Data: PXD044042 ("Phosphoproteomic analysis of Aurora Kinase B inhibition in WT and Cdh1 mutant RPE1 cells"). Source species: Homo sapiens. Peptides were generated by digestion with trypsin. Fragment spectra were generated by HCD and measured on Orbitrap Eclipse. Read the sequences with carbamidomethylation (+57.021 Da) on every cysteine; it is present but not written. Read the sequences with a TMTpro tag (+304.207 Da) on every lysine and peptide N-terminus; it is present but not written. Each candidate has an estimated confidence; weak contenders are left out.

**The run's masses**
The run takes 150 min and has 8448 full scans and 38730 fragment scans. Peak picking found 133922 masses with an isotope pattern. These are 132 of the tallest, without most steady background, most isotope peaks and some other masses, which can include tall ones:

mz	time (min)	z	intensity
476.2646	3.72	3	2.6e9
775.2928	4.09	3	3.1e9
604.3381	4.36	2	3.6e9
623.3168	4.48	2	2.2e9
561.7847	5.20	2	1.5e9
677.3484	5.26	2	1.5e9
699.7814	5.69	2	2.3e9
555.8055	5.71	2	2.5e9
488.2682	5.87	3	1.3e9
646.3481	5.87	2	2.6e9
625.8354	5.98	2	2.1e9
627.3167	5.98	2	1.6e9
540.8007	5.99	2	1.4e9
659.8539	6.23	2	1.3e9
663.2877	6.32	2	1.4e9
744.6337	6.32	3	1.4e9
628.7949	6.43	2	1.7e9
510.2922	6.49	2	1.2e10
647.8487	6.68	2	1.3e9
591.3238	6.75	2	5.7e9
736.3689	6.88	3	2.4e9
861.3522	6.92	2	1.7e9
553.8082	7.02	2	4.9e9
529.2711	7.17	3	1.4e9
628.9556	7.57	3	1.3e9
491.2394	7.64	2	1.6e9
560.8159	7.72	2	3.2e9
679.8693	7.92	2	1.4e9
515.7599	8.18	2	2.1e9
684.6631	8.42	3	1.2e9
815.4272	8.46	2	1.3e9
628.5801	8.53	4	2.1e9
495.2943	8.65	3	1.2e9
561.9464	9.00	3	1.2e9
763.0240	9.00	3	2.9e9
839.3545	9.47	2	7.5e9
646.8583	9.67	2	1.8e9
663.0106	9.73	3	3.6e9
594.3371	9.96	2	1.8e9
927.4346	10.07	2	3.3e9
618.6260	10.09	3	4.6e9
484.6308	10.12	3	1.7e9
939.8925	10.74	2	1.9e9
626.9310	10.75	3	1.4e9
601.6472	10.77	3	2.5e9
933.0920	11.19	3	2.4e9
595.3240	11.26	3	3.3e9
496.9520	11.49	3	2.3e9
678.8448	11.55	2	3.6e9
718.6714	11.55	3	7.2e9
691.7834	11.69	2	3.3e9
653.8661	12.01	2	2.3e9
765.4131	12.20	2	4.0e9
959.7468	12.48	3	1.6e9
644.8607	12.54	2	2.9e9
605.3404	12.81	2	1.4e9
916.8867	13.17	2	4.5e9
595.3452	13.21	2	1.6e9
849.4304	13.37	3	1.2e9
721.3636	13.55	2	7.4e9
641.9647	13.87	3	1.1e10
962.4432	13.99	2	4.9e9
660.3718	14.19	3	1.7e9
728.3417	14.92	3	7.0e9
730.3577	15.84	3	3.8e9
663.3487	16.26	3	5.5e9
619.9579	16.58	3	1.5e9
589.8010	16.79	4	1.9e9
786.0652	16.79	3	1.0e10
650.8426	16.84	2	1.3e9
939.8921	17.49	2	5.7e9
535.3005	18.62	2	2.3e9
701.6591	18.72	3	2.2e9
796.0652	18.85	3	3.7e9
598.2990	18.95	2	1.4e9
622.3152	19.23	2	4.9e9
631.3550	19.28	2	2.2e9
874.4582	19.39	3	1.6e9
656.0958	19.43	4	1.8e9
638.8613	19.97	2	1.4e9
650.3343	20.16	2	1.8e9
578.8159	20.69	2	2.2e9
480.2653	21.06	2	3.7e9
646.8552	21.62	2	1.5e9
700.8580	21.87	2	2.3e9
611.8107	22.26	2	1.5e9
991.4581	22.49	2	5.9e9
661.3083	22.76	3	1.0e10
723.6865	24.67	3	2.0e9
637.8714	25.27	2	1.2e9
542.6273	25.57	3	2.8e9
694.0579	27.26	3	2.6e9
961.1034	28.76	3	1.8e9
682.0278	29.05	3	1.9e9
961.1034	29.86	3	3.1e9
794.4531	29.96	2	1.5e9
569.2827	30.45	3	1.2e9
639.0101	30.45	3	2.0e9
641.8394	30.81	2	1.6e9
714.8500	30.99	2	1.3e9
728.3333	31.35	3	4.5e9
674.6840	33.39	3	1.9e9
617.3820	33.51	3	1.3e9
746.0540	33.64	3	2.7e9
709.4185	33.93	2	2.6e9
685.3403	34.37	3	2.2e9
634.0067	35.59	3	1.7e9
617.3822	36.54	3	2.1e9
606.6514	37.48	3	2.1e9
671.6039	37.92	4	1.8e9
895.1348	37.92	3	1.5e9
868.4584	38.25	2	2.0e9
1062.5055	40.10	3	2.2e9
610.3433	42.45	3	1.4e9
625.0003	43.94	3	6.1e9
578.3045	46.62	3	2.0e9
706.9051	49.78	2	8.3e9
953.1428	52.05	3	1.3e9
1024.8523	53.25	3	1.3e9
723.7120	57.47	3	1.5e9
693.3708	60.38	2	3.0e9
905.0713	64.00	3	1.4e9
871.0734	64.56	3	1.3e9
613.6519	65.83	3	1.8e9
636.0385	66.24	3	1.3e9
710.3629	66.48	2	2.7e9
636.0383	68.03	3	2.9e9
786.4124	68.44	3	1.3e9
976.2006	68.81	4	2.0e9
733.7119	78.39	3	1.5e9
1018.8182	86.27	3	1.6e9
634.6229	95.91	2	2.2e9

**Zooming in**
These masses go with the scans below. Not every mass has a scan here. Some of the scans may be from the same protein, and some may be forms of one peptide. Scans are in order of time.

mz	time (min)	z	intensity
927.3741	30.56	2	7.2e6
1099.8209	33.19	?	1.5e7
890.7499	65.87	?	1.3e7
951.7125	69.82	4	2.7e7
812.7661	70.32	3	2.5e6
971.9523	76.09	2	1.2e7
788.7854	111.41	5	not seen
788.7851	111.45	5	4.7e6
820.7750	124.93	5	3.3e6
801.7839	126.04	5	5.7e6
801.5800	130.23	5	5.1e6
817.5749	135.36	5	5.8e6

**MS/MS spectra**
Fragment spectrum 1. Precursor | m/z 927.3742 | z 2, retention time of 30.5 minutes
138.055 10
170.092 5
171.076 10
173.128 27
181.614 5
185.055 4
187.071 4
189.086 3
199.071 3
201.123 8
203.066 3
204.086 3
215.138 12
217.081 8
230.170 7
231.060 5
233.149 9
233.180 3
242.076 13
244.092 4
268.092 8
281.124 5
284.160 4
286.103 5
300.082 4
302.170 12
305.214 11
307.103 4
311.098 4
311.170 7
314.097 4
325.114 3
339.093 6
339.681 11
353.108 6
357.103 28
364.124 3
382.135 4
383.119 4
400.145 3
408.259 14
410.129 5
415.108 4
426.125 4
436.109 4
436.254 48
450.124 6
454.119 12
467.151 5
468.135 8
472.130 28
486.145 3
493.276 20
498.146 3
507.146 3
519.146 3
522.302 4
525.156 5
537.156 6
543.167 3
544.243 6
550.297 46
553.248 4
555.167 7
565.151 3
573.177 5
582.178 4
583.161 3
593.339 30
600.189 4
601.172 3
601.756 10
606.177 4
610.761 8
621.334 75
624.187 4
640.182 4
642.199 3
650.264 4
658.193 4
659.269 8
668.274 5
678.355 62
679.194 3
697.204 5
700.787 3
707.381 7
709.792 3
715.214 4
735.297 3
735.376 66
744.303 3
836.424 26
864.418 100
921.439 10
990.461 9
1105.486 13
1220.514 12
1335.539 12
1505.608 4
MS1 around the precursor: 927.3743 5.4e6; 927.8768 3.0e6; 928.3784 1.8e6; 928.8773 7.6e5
Proposed peptide: MGGAGGEGS(+79.97)DDDTSLT [secure]
Source protein: START domain-containing protein 10 (STARD10, Q9Y365)
Peaks accounted for: [(864.418, "b7"), (621.334, "b4"), (735.376, "b6"), (678.355, "b5"), (436.254, "b1"), (550.297, "b3"), (593.339, "a4"), (173.128, "internal-SL-CO"), (836.424, "a7"), (493.276, "b2"), (408.259, "a1"), (1105.486, "b10-H3PO4"), (302.170, "y3-H2O"), (1220.514, "b11-H3PO4"), (1335.539, "b12-H3PO4"), (215.138, "y2-H2O"), (305.214, "cleaved tag"), (171.076, "internal-TS-H2O"), (921.439, "b8"), (990.461, "b9-H3PO4"), (233.149, "y2"), (217.081, "internal-DT"), (201.123, "internal-SL"), (707.381, "a6"), (231.060, "internal-DD"), (244.092, "internal-GGE"), (187.071, "internal-GE"), (522.302, "a3"), (199.071, "internal-DT-H2O"), (203.066, "internal-DD-CO"), (189.086, "internal-TS")]

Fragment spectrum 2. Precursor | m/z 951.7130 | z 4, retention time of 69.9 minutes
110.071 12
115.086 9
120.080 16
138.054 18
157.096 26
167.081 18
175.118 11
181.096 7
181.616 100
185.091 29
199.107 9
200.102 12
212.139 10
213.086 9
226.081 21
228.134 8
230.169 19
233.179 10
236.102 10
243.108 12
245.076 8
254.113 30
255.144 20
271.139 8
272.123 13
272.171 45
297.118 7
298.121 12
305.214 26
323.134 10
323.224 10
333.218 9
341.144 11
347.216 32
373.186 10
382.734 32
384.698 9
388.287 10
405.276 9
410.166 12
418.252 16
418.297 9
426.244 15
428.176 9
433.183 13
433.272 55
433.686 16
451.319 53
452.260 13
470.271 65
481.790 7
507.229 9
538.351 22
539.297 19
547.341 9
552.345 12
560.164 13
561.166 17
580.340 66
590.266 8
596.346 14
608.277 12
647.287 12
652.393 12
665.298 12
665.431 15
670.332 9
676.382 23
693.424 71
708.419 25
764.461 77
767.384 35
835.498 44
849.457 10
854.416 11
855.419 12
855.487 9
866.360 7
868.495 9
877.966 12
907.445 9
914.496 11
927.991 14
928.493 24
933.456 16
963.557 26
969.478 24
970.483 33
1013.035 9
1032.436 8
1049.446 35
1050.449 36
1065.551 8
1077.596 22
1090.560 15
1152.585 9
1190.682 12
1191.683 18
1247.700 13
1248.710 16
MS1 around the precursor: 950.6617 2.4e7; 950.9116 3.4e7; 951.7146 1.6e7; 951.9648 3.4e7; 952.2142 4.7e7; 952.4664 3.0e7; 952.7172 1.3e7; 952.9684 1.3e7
Proposed peptide: QFIAAQNLGPASGHGTPASSPSSSSLPSPMS(+79.97)PTPR [probable]
Source protein: Palladin (PALLD, Q8WX93)
Peaks accounted for: [(764.461, "b4"), (693.424, "b3"), (580.340, "b2"), (470.271, "y4"), (433.272, "b1"), (272.171, "y2"), (835.498, "b5"), (1050.449, "y9 iso1"), (1049.446, "y9"), (767.384, "y7-H3PO4"), (254.113, "internal-SSP-H2O"), (963.557, "b6"), (305.214, "cleaved tag"), (928.493, "b16 2+ iso1"), (1077.596, "b7"), (255.144, "y2-NH3"), (539.297, "y5-H3PO4"), (1191.683, "b8 iso1"), (120.080, "imm(F)"), (1248.710, "b9 iso1"), (665.431, "a3"), (1090.560, "b20-NH3 2+"), (927.991, "b16 2+"), (433.183, "y7 2+"), (1247.700, "b9"), (272.123, "internal-SSP"), (452.260, "y4-H2O"), (1190.682, "b8"), (110.071, "imm(H)"), (855.419, "y8-H3PO4 iso1"), (552.345, "a2"), (175.118, "y1"), (854.416, "y8-H3PO4"), (507.229, "internal-PASGHG"), (670.332, "y6-H3PO4"), (405.276, "a1"), (271.139, "internal-AAQ")]

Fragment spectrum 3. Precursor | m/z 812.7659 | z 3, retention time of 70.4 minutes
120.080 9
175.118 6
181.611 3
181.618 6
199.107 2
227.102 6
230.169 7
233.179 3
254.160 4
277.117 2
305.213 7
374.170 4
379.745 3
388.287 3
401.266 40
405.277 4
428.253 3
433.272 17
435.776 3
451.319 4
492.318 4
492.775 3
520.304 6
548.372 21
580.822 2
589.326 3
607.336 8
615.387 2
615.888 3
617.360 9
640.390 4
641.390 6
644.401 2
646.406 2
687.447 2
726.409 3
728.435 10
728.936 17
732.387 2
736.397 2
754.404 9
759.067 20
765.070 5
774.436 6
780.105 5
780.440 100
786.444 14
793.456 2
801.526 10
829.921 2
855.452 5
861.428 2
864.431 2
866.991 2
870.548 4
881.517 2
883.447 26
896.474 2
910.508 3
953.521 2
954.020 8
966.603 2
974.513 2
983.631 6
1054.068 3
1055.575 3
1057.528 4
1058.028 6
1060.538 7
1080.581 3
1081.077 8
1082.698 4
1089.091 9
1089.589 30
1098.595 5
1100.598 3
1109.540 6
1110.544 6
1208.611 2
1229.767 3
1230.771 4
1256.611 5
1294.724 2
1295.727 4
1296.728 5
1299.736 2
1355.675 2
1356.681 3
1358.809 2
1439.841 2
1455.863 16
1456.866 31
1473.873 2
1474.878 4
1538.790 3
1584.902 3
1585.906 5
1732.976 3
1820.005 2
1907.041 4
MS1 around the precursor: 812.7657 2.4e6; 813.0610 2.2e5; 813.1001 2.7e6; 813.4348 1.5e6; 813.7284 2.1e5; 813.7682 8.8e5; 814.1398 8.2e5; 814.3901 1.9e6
Proposed peptide: QSSFEPEFVIS(+79.97)PRPK [secure]
Source protein: RecQ-mediated genome instability protein 1 (RMI1, Q9H9A7)
Peaks accounted for: [(401.266, "y4 2+"), (883.447, "b5"), (548.372, "y2"), (433.272, "b1"), (728.936, "y10-H3PO4 2+ iso1"), (1455.863, "y10-H3PO4"), (801.526, "y4"), (728.435, "y10-H3PO4 2+"), (120.080, "imm(F)"), (754.404, "b4"), (607.336, "b3"), (305.213, "cleaved tag"), (520.304, "b2"), (983.631, "y6-H3PO4"), (1110.544, "b7 iso1"), (1109.540, "b7"), (855.452, "a5"), (1585.906, "y11-H3PO4 iso1"), (780.105, "precursor-H3PO4 3+"), (1256.611, "b8"), (374.170, "internal-FEP"), (405.277, "a1"), (1230.771, "y8-H3PO4 iso1"), (1082.698, "y7-H3PO4"), (451.319, "y1"), (870.548, "y5-H3PO4"), (1229.767, "y8-H3PO4"), (589.326, "b3-H2O"), (435.776, "y5-H3PO4 2+"), (1356.681, "b9 iso1"), (1584.902, "y11-H3PO4"), (726.409, "a4"), (953.521, "y14-H3PO4 2+"), (1355.675, "b9"), (615.387, "y8-H3PO4 2+"), (687.447, "y3-NH3"), (1358.809, "y9-H3PO4"), (736.397, "b4-H2O")]

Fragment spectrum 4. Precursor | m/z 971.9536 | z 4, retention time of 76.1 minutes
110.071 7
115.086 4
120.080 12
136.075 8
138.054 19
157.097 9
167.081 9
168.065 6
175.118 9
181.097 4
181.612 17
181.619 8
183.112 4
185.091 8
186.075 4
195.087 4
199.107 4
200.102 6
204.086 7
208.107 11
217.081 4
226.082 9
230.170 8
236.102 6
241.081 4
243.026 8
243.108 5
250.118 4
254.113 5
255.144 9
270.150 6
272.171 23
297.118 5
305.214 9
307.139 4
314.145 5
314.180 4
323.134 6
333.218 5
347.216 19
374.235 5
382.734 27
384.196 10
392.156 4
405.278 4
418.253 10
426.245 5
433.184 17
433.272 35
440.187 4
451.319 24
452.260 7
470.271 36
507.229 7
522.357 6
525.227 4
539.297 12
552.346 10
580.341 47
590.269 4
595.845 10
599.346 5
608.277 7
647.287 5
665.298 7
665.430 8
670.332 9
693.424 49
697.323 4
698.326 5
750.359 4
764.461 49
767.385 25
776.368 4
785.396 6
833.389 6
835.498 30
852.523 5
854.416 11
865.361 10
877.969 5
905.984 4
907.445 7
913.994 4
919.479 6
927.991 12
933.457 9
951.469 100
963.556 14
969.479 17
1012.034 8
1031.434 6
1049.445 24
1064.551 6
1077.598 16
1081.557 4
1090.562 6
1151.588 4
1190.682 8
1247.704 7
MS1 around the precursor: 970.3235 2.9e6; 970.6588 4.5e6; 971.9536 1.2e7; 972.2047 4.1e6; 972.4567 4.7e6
Proposed peptide: QFIAAQNLGPASGHGTPASS(+79.97)PSSSSLPSPMS(+79.97)PTPR picked at isotope +1 [uncertain]; QFIAAQNLGPASGHGTPASSPSSS(+79.97)SLPSPMS(+79.97)PTPR picked at isotope +1 [outside chance]; QFIAAQNLGPASGHGTPASSPSS(+79.97)SSLPSPMS(+79.97)PTPR picked at isotope +1 [outside chance]; QFIAAQNLGPASGHGTPASSPS(+79.97)SSSLPSPMS(+79.97)PTPR picked at isotope +1 [outside chance]
Too few site-determining ions to place the modification firmly.
Source protein: Palladin (PALLD, Q8WX93), if the peptide is right
Peaks accounted for, assuming the first: [(951.469, "y9-H3PO4"), (764.461, "b4"), (693.424, "b3"), (580.341, "b2"), (470.271, "y4"), (433.272, "b1"), (835.498, "b5"), (767.385, "y7-H3PO4"), (1049.445, "y9"), (272.171, "y2"), (433.184, "y7 2+"), (1077.598, "b7"), (963.556, "b6"), (927.991, "b16 2+"), (539.297, "y5-H3PO4"), (120.080, "imm(F)"), (854.416, "y8-H3PO4"), (552.346, "a2"), (384.196, "y7-H3PO4 2+"), (865.361, "y7"), (175.118, "y1"), (670.332, "y6-H3PO4"), (167.081, "internal-PS-H2O"), (255.144, "y2-NH3"), (305.214, "cleaved tag"), (157.097, "internal-PS-CO"), (1012.034, "b18 2+"), (665.430, "a3"), (185.091, "internal-PS"), (1190.682, "b8"), (1247.704, "b9"), (110.071, "imm(H)"), (507.229, "internal-PASGHG"), (452.260, "y4-H2O"), (1031.434, "y9-H2O"), (270.150, "y5-H3PO4 2+"), (1064.551, "y10-H3PO4"), (919.479, "b16-NH3 2+"), (200.102, "internal-AQ"), (243.108, "internal-QN"), (314.145, "internal-AQN"), (181.097, "internal-TP-H2O"), (1151.588, "y11-H3PO4"), (195.087, "internal-GH"), (525.227, "y9 2+"), (199.107, "internal-TP"), (405.278, "a1")]

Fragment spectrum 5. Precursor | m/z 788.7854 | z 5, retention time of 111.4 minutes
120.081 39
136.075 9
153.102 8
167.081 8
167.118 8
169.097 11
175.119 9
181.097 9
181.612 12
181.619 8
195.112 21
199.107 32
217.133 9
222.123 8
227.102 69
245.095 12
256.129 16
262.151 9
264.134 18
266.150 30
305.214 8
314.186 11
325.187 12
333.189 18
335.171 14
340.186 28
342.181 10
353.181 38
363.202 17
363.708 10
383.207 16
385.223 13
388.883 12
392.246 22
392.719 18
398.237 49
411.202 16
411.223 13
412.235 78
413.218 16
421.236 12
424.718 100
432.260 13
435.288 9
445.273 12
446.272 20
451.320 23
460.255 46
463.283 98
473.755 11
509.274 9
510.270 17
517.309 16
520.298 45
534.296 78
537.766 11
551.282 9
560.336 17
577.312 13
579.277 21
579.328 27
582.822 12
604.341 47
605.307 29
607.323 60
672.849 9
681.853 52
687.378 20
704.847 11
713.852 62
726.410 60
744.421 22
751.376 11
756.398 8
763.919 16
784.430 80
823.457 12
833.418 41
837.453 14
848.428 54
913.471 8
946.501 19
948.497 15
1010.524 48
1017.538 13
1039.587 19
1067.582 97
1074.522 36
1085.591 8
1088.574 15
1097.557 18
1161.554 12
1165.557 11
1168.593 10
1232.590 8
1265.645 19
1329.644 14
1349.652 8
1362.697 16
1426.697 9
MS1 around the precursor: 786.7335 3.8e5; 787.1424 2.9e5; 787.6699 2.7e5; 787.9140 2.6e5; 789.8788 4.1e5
Proposed peptide: SAPPS(+79.97)PPFPPPPAFPELAACTPPASPEPM(+15.99)SALASR [secure]
Source protein: Palladin (PALLD, Q8WX93)
Peaks accounted for: [(424.718, "y8 2+"), (463.283, "b2"), (1067.582, "b8-H3PO4"), (784.430, "y8-CH4SO"), (713.852, "y14 2+"), (726.410, "b5-H3PO4"), (607.323, "internal-PPPPAF"), (848.428, "y8"), (681.853, "y14-CH4SO 2+"), (1010.524, "y10-CH4SO"), (604.341, "y6"), (460.255, "internal-PPPPA"), (120.081, "imm(F)"), (353.181, "internal-PPAS"), (1074.522, "y10"), (266.150, "internal-APP"), (340.186, "internal-PEL"), (392.246, "b1"), (579.277, "internal-PPASPE"), (687.378, "y7-CH4SO"), (446.272, "y4"), (1265.645, "y13-CH4SO"), (333.189, "y3"), (1097.557, "y11-CH4SO"), (392.719, "y8-CH4SO 2+"), (510.270, "internal-PPPAF"), (363.202, "internal-PPPA"), (560.336, "b3"), (413.218, "internal-PPAF"), (1362.697, "y14-CH4SO"), (517.309, "y5"), (256.129, "internal-PAS"), (1329.644, "y13"), (411.223, "internal-PELA"), (445.273, "b2-H2O"), (823.457, "b6-H3PO4"), (1161.554, "y11"), (704.847, "y14-H2O 2+"), (537.766, "y10 2+"), (1165.557, "b8"), (751.376, "y7"), (1168.593, "y12-CH4SO"), (342.181, "internal-PPF"), (435.288, "a2"), (262.151, "y2"), (175.119, "y1"), (1426.697, "y14"), (305.214, "cleaved tag"), (913.471, "y9-CH4SO"), (1232.590, "y12")]

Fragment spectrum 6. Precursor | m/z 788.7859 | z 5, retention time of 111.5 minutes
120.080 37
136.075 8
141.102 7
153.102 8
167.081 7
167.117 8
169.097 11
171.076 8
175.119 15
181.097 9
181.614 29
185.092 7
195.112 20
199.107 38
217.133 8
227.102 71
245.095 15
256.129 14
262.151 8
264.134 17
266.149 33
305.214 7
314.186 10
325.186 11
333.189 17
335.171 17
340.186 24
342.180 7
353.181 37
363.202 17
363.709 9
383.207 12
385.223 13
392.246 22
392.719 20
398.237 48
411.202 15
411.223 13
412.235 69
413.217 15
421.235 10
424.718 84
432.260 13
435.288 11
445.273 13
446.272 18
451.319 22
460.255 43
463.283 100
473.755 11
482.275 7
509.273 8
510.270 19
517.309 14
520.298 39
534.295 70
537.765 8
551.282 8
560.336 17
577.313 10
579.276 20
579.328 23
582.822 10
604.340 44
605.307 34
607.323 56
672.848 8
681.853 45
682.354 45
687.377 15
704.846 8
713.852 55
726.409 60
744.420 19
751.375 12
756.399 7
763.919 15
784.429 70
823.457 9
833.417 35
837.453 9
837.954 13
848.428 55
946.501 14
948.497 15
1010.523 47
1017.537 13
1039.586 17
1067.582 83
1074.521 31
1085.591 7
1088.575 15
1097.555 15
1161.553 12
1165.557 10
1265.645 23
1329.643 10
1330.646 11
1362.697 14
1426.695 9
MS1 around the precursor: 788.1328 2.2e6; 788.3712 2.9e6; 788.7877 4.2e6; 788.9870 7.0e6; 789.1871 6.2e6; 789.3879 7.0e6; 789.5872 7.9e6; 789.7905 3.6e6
The same precursor as scan 5 and at about the same time. Recurring here: that scan's y8, y8 2+, y10, y10 2+, y11, y13, y14 and y14 2+.
Proposed peptide: SAPPS(+79.97)PPFPPPPAFPELAACTPPASPEPM(+15.99)SALASR [secure]
Source protein: Palladin (PALLD, Q8WX93)
Peaks accounted for: [(463.283, "b2"), (424.718, "y8 2+"), (1067.582, "b8-H3PO4"), (784.429, "y8-CH4SO"), (726.409, "b5-H3PO4"), (607.323, "internal-PPPPAF"), (848.428, "y8"), (713.852, "y14 2+"), (1010.523, "y10-CH4SO"), (682.354, "y14-CH4SO 2+ iso1"), (681.853, "y14-CH4SO 2+"), (604.340, "y6"), (460.255, "internal-PPPPA"), (353.181, "internal-PPAS"), (120.080, "imm(F)"), (266.149, "internal-APP"), (1074.521, "y10"), (340.186, "internal-PEL"), (1265.645, "y13-CH4SO"), (392.246, "b1"), (579.276, "internal-PPASPE"), (392.719, "y8-CH4SO 2+"), (510.270, "internal-PPPAF"), (446.272, "y4"), (560.336, "b3"), (333.189, "y3"), (363.202, "internal-PPPA"), (413.217, "internal-PPAF"), (1097.555, "y11-CH4SO"), (175.119, "y1"), (687.377, "y7-CH4SO"), (517.309, "y5"), (1362.697, "y14-CH4SO"), (256.129, "internal-PAS"), (445.273, "b2-H2O"), (411.223, "internal-PELA"), (1161.553, "y11"), (751.375, "y7"), (1330.646, "y26-H2O 2+"), (435.288, "a2"), (1329.643, "y13"), (1165.557, "b8"), (823.457, "b6-H3PO4"), (1426.695, "y14"), (537.765, "y10 2+"), (704.846, "y14-H2O 2+"), (262.151, "y2"), (305.214, "cleaved tag"), (342.180, "internal-PPF")]

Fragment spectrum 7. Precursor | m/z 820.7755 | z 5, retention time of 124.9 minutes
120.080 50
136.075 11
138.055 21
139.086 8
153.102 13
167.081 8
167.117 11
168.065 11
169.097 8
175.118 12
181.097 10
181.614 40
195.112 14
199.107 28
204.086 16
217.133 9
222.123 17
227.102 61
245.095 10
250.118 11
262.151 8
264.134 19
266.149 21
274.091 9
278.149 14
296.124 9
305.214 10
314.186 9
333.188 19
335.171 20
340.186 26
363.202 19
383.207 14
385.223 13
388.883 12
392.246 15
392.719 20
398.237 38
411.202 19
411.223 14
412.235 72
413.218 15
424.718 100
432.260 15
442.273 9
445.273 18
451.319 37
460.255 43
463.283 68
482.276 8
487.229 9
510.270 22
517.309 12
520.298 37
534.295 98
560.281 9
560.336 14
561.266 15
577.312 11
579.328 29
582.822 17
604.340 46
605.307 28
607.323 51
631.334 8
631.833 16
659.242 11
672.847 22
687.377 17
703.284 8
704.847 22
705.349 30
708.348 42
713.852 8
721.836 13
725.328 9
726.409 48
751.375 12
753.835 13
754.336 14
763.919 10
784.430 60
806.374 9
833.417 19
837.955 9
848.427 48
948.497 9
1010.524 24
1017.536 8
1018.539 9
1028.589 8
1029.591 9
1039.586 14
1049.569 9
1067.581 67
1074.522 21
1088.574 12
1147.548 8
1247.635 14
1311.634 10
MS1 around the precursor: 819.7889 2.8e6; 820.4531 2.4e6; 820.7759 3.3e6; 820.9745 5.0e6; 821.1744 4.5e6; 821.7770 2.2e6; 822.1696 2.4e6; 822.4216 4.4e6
Compared with scan 6, the neutral mass is about 159.95 Da heavier. The peaks in common include scan 6's y2, y3, y5, y6, y7, y8, y8 2+ and y10.
Proposed peptide: SAPPS(+79.97)PPFPPPPAFPELAACT(+79.97)PPAS(+79.97)PEPM(+15.99)SALASR [probable]
Source protein: Palladin (PALLD, Q8WX93)
Peaks accounted for: [(424.718, "y8 2+"), (463.283, "b2"), (1067.581, "b8-H3PO4"), (784.430, "y8-CH4SO"), (607.323, "internal-PPPPAF"), (120.080, "imm(F)"), (726.409, "b5-H3PO4"), (848.427, "y8"), (604.340, "y6"), (460.255, "internal-PPPPA"), (705.349, "y14-H3PO4 2+ iso1"), (340.186, "internal-PEL"), (1010.524, "y10-CH4SO"), (704.847, "y14-H3PO4 2+"), (510.270, "internal-PPPAF"), (1074.522, "y10"), (266.149, "internal-APP"), (392.719, "y8-CH4SO 2+"), (363.202, "internal-PPPA"), (333.188, "y3"), (445.273, "b2-H2O"), (687.377, "y7-CH4SO"), (392.246, "b1"), (413.218, "internal-PPAF"), (754.336, "y14 2+ iso1"), (411.223, "internal-PELA"), (560.336, "b3"), (721.836, "y14-CH4SO 2+"), (753.835, "y14 2+"), (175.118, "y1"), (517.309, "y5"), (751.375, "y7"), (659.242, "internal-PPAS(+79.97)PE"), (305.214, "cleaved tag"), (1311.634, "y13-H3PO4"), (806.374, "b5-H2O"), (703.284, "internal-PPS(+79.97)PPF"), (262.151, "y2"), (1147.548, "b8-H2O")]

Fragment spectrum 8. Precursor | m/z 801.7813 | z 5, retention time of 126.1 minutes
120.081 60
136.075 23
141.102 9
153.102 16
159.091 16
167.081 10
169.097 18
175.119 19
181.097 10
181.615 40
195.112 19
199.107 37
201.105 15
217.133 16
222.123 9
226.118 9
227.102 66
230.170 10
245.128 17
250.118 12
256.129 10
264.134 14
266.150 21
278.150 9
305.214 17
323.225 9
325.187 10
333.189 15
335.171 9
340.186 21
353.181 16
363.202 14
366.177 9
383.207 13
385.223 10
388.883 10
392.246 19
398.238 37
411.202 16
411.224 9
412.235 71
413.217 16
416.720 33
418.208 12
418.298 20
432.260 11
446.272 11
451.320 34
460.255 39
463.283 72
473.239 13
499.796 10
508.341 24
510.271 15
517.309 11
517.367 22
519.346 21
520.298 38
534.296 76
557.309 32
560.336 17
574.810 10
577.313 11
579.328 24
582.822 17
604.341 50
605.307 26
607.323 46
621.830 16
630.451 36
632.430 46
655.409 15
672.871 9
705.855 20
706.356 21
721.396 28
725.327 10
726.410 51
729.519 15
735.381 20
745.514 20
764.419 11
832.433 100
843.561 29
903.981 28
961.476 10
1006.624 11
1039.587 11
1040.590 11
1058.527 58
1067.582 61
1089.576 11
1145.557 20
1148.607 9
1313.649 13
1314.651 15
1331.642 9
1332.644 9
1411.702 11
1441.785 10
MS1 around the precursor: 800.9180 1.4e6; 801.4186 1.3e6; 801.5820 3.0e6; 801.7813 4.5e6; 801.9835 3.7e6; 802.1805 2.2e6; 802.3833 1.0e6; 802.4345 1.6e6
Proposed peptide: SAPPS(+79.97)PPFPPPPAFPELAACT(+79.97)PPASPEPMSALASR picked at isotope +1 [secure]
Source protein: Palladin (PALLD, Q8WX93)
Peaks accounted for: [(832.433, "y8"), (463.283, "b2"), (1067.582, "b8-H3PO4"), (120.081, "imm(F)"), (1058.527, "y10"), (726.410, "b5-H3PO4"), (604.341, "y6"), (607.323, "internal-PPPPAF"), (460.255, "internal-PPPPA"), (416.720, "y8 2+"), (706.356, "y14 2+ iso1"), (340.186, "internal-PEL"), (266.150, "internal-APP"), (1145.557, "y11"), (705.855, "y14 2+"), (735.381, "y7"), (392.246, "b1"), (175.119, "y1"), (560.336, "b3"), (305.214, "cleaved tag"), (413.217, "internal-PPAF"), (353.181, "internal-PPAS"), (1314.651, "y13 iso1"), (333.189, "y3"), (510.271, "internal-PPPAF"), (363.202, "internal-PPPA"), (1313.649, "y13"), (517.309, "y5"), (446.272, "y4"), (256.129, "internal-PAS"), (961.476, "y9"), (411.224, "internal-PELA")]

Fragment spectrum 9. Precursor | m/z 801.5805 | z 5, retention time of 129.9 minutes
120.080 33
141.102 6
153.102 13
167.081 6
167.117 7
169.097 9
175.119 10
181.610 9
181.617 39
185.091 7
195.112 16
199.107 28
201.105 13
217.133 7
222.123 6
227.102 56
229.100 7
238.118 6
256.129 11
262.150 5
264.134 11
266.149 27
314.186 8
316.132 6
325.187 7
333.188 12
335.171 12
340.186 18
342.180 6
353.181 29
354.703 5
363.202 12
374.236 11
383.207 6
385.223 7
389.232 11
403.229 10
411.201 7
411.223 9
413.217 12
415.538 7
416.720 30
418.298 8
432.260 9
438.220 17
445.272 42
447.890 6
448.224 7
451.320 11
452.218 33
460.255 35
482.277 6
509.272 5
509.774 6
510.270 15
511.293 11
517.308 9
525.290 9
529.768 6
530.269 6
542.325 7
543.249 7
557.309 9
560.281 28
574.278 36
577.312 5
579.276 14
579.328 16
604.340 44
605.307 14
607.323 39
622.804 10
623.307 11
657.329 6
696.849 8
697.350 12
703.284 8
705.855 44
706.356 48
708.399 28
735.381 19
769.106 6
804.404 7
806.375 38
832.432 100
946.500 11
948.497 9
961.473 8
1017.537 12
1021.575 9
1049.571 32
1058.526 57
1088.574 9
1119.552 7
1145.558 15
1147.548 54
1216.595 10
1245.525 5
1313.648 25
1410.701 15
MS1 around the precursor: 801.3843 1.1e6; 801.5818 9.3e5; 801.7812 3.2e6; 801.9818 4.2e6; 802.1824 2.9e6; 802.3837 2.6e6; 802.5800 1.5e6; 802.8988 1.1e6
Compared with scan 6, the neutral mass is about 63.97 Da heavier. Shared peaks include that scan's y1, y2, y3, y5 and y6.
Proposed peptide: S(+79.97)APPS(+79.97)PPFPPPPAFPELAACTPPASPEPMSALASR [secure]
Source protein: Palladin (PALLD, Q8WX93)
Peaks accounted for: [(832.432, "y8"), (1058.526, "y10"), (1147.548, "b8-H3PO4"), (706.356, "y14 2+ iso1"), (604.340, "y6"), (705.855, "y14 2+"), (445.272, "b2-H3PO4"), (607.323, "internal-PPPPAF"), (806.375, "b5-H3PO4"), (460.255, "internal-PPPPA"), (120.080, "imm(F)"), (416.720, "y8 2+"), (353.181, "internal-PPAS"), (266.149, "internal-APP"), (1313.648, "y13"), (735.381, "y7"), (340.186, "internal-PEL"), (510.270, "internal-PPPAF"), (1410.701, "y14"), (1145.558, "y11"), (579.276, "internal-PPASPE"), (697.350, "y14-H2O 2+ iso1"), (413.217, "internal-PPAF"), (363.202, "internal-PPPA"), (333.188, "y3"), (256.129, "internal-PAS"), (1216.595, "y12"), (175.119, "y1"), (411.223, "internal-PELA"), (517.308, "y5"), (696.849, "y14-H2O 2+"), (961.473, "y9"), (703.284, "internal-PPS(+79.97)PPF"), (543.249, "b2"), (542.325, "b3-H3PO4"), (657.329, "y13 2+"), (342.180, "internal-PPF"), (530.269, "y10 2+ iso1"), (316.132, "internal-PMS"), (238.118, "internal-PAS-H2O"), (529.768, "y10 2+"), (262.150, "y2"), (1245.525, "b8")]

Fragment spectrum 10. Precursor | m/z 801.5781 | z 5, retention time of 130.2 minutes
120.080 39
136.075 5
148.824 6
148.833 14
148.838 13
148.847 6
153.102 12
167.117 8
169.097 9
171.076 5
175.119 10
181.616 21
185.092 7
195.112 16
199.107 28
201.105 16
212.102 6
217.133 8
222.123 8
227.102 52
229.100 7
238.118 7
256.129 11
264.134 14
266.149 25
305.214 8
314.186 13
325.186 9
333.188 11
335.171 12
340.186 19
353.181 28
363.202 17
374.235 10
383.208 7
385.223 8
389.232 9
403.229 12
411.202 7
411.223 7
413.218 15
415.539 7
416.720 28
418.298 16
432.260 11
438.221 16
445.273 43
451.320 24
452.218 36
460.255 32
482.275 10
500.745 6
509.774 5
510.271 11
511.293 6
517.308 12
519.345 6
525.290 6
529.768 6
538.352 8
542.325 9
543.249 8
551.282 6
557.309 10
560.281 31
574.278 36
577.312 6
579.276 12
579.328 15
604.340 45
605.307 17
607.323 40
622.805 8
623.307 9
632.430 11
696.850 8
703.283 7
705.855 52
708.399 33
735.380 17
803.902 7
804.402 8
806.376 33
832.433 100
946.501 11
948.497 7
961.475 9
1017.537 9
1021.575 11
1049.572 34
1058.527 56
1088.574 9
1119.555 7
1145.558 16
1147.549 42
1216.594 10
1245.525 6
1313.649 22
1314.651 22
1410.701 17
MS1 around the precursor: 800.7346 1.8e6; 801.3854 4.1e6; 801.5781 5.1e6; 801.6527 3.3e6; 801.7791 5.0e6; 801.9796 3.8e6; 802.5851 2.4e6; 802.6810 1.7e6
The same precursor as scan 9 and at about the same time. Recurring here: scan 9's y9, y10, y10 2+, y11, y12, y13, y14 and y14 2+.
Proposed peptide: S(+79.97)APPS(+79.97)PPFPPPPAFPELAACTPPASPEPMSALASR [probable]
Source protein: Palladin (PALLD, Q8WX93)
Peaks accounted for: [(832.433, "y8"), (1058.527, "y10"), (705.855, "y14 2+"), (604.340, "y6"), (445.273, "b2-H3PO4"), (1147.549, "b8-H3PO4"), (607.323, "internal-PPPPAF"), (120.080, "imm(F)"), (806.376, "b5-H3PO4"), (460.255, "internal-PPPPA"), (353.181, "internal-PPAS"), (416.720, "y8 2+"), (266.149, "internal-APP"), (1314.651, "y13 iso1"), (1313.649, "y13"), (340.186, "internal-PEL"), (363.202, "internal-PPPA"), (735.380, "y7"), (1410.701, "y14"), (1145.558, "y11"), (413.218, "internal-PPAF"), (579.276, "internal-PPASPE"), (517.308, "y5"), (333.188, "y3"), (256.129, "internal-PAS"), (510.271, "internal-PPPAF"), (175.119, "y1"), (1216.594, "y12"), (542.325, "b3-H3PO4"), (961.475, "y9"), (543.249, "b2"), (696.850, "y14-H2O 2+"), (305.214, "cleaved tag"), (238.118, "internal-PAS-H2O"), (703.283, "internal-PPS(+79.97)PPF"), (411.223, "internal-PELA"), (1245.525, "b8"), (529.768, "y10 2+")]

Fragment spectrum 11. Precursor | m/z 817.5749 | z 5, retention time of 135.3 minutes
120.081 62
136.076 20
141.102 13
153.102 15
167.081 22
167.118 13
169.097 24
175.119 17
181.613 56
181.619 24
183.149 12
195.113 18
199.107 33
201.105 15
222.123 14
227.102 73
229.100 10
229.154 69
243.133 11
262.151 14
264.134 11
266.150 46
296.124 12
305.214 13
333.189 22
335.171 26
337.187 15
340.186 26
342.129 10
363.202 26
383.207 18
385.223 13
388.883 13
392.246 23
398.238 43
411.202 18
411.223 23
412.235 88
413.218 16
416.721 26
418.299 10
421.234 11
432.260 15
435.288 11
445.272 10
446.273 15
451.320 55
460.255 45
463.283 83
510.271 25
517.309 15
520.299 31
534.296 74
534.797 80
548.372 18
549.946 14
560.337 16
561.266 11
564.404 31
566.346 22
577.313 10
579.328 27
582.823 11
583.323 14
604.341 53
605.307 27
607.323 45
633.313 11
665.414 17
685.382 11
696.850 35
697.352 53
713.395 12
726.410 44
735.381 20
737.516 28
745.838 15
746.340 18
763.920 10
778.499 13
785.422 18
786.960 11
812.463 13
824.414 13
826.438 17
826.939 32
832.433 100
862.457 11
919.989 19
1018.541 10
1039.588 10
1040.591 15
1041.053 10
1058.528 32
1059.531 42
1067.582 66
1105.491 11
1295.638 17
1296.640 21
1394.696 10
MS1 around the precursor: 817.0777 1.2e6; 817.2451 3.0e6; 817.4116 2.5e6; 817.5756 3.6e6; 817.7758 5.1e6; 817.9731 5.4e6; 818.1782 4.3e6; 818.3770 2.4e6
Relative to scan 9, the neutral mass is about 79.97 Da heavier. Shared peaks include that scan's y2, y3, y5, y6, y7, y8, y8 2+ and y10. Shifted by that mass, divided by the ion's charge: that scan's y14 2+ to 745.838.
Proposed peptide: SAPPS(+79.97)PPFPPPPAFPELAACT(+79.97)PPAS(+79.97)PEPMSALASR [probable]
Source protein: Palladin (PALLD, Q8WX93)
Peaks accounted for: [(832.433, "y8"), (463.283, "b2"), (1067.582, "b8-H3PO4"), (120.081, "imm(F)"), (604.341, "y6"), (697.352, "y14-H3PO4 2+ iso1"), (266.150, "internal-APP"), (607.323, "internal-PPPPAF"), (460.255, "internal-PPPPA"), (726.410, "b5-H3PO4"), (1059.531, "y10 iso1"), (696.850, "y14-H3PO4 2+"), (1058.528, "y10"), (340.186, "internal-PEL"), (363.202, "internal-PPPA"), (416.721, "y8 2+"), (510.271, "internal-PPPAF"), (392.246, "b1"), (411.223, "internal-PELA"), (333.189, "y3"), (1296.640, "y13-H3PO4 iso1"), (735.381, "y7"), (746.340, "y14 2+ iso1"), (1295.638, "y13-H3PO4"), (175.119, "y1"), (560.337, "b3"), (413.218, "internal-PPAF"), (446.273, "y4"), (745.838, "y14 2+"), (517.309, "y5"), (262.151, "y2"), (305.214, "cleaved tag"), (435.288, "a2"), (445.272, "b2-H2O")]

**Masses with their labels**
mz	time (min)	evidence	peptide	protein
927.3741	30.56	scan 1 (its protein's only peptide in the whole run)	MGGAGGEGS(+79.97)DDDTSLT	STARD10 (rests on one peptide)
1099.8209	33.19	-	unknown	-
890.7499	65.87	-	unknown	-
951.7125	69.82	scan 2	QFIAAQNLGPASGHGTPASSPSSSSLPSPMS(+79.97)PTPR	PALLD
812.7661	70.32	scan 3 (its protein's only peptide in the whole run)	QSSFEPEFVIS(+79.97)PRPK	RMI1 (rests on one peptide)
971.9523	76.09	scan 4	QFIAAQNLGPASGHGTPASS(+79.97)PSSSSLPSPMS(+79.97)PTPR picked at isotope +1 (only a guess)	PALLD, if the peptide is right
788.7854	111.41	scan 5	SAPPS(+79.97)PPFPPPPAFPELAACTPPASPEPM(+15.99)SALASR	PALLD
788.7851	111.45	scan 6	SAPPS(+79.97)PPFPPPPAFPELAACTPPASPEPM(+15.99)SALASR	PALLD
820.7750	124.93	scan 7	SAPPS(+79.97)PPFPPPPAFPELAACT(+79.97)PPAS(+79.97)PEPM(+15.99)SALASR	PALLD
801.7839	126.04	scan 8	SAPPS(+79.97)PPFPPPPAFPELAACT(+79.97)PPASPEPMSALASR picked at isotope +1	PALLD
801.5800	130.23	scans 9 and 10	S(+79.97)APPS(+79.97)PPFPPPPAFPELAACTPPASPEPMSALASR	PALLD
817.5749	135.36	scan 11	SAPPS(+79.97)PPFPPPPAFPELAACT(+79.97)PPAS(+79.97)PEPMSALASR	PALLD

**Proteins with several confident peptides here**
- Scans 2, 5, 6, 7, 8, 9, 10 and 11: 2 peptides of Palladin (PALLD, Q8WX93). These scans cover residues 684-718 and 736-770 of its 1383 residues. Scan 4 may belong here too.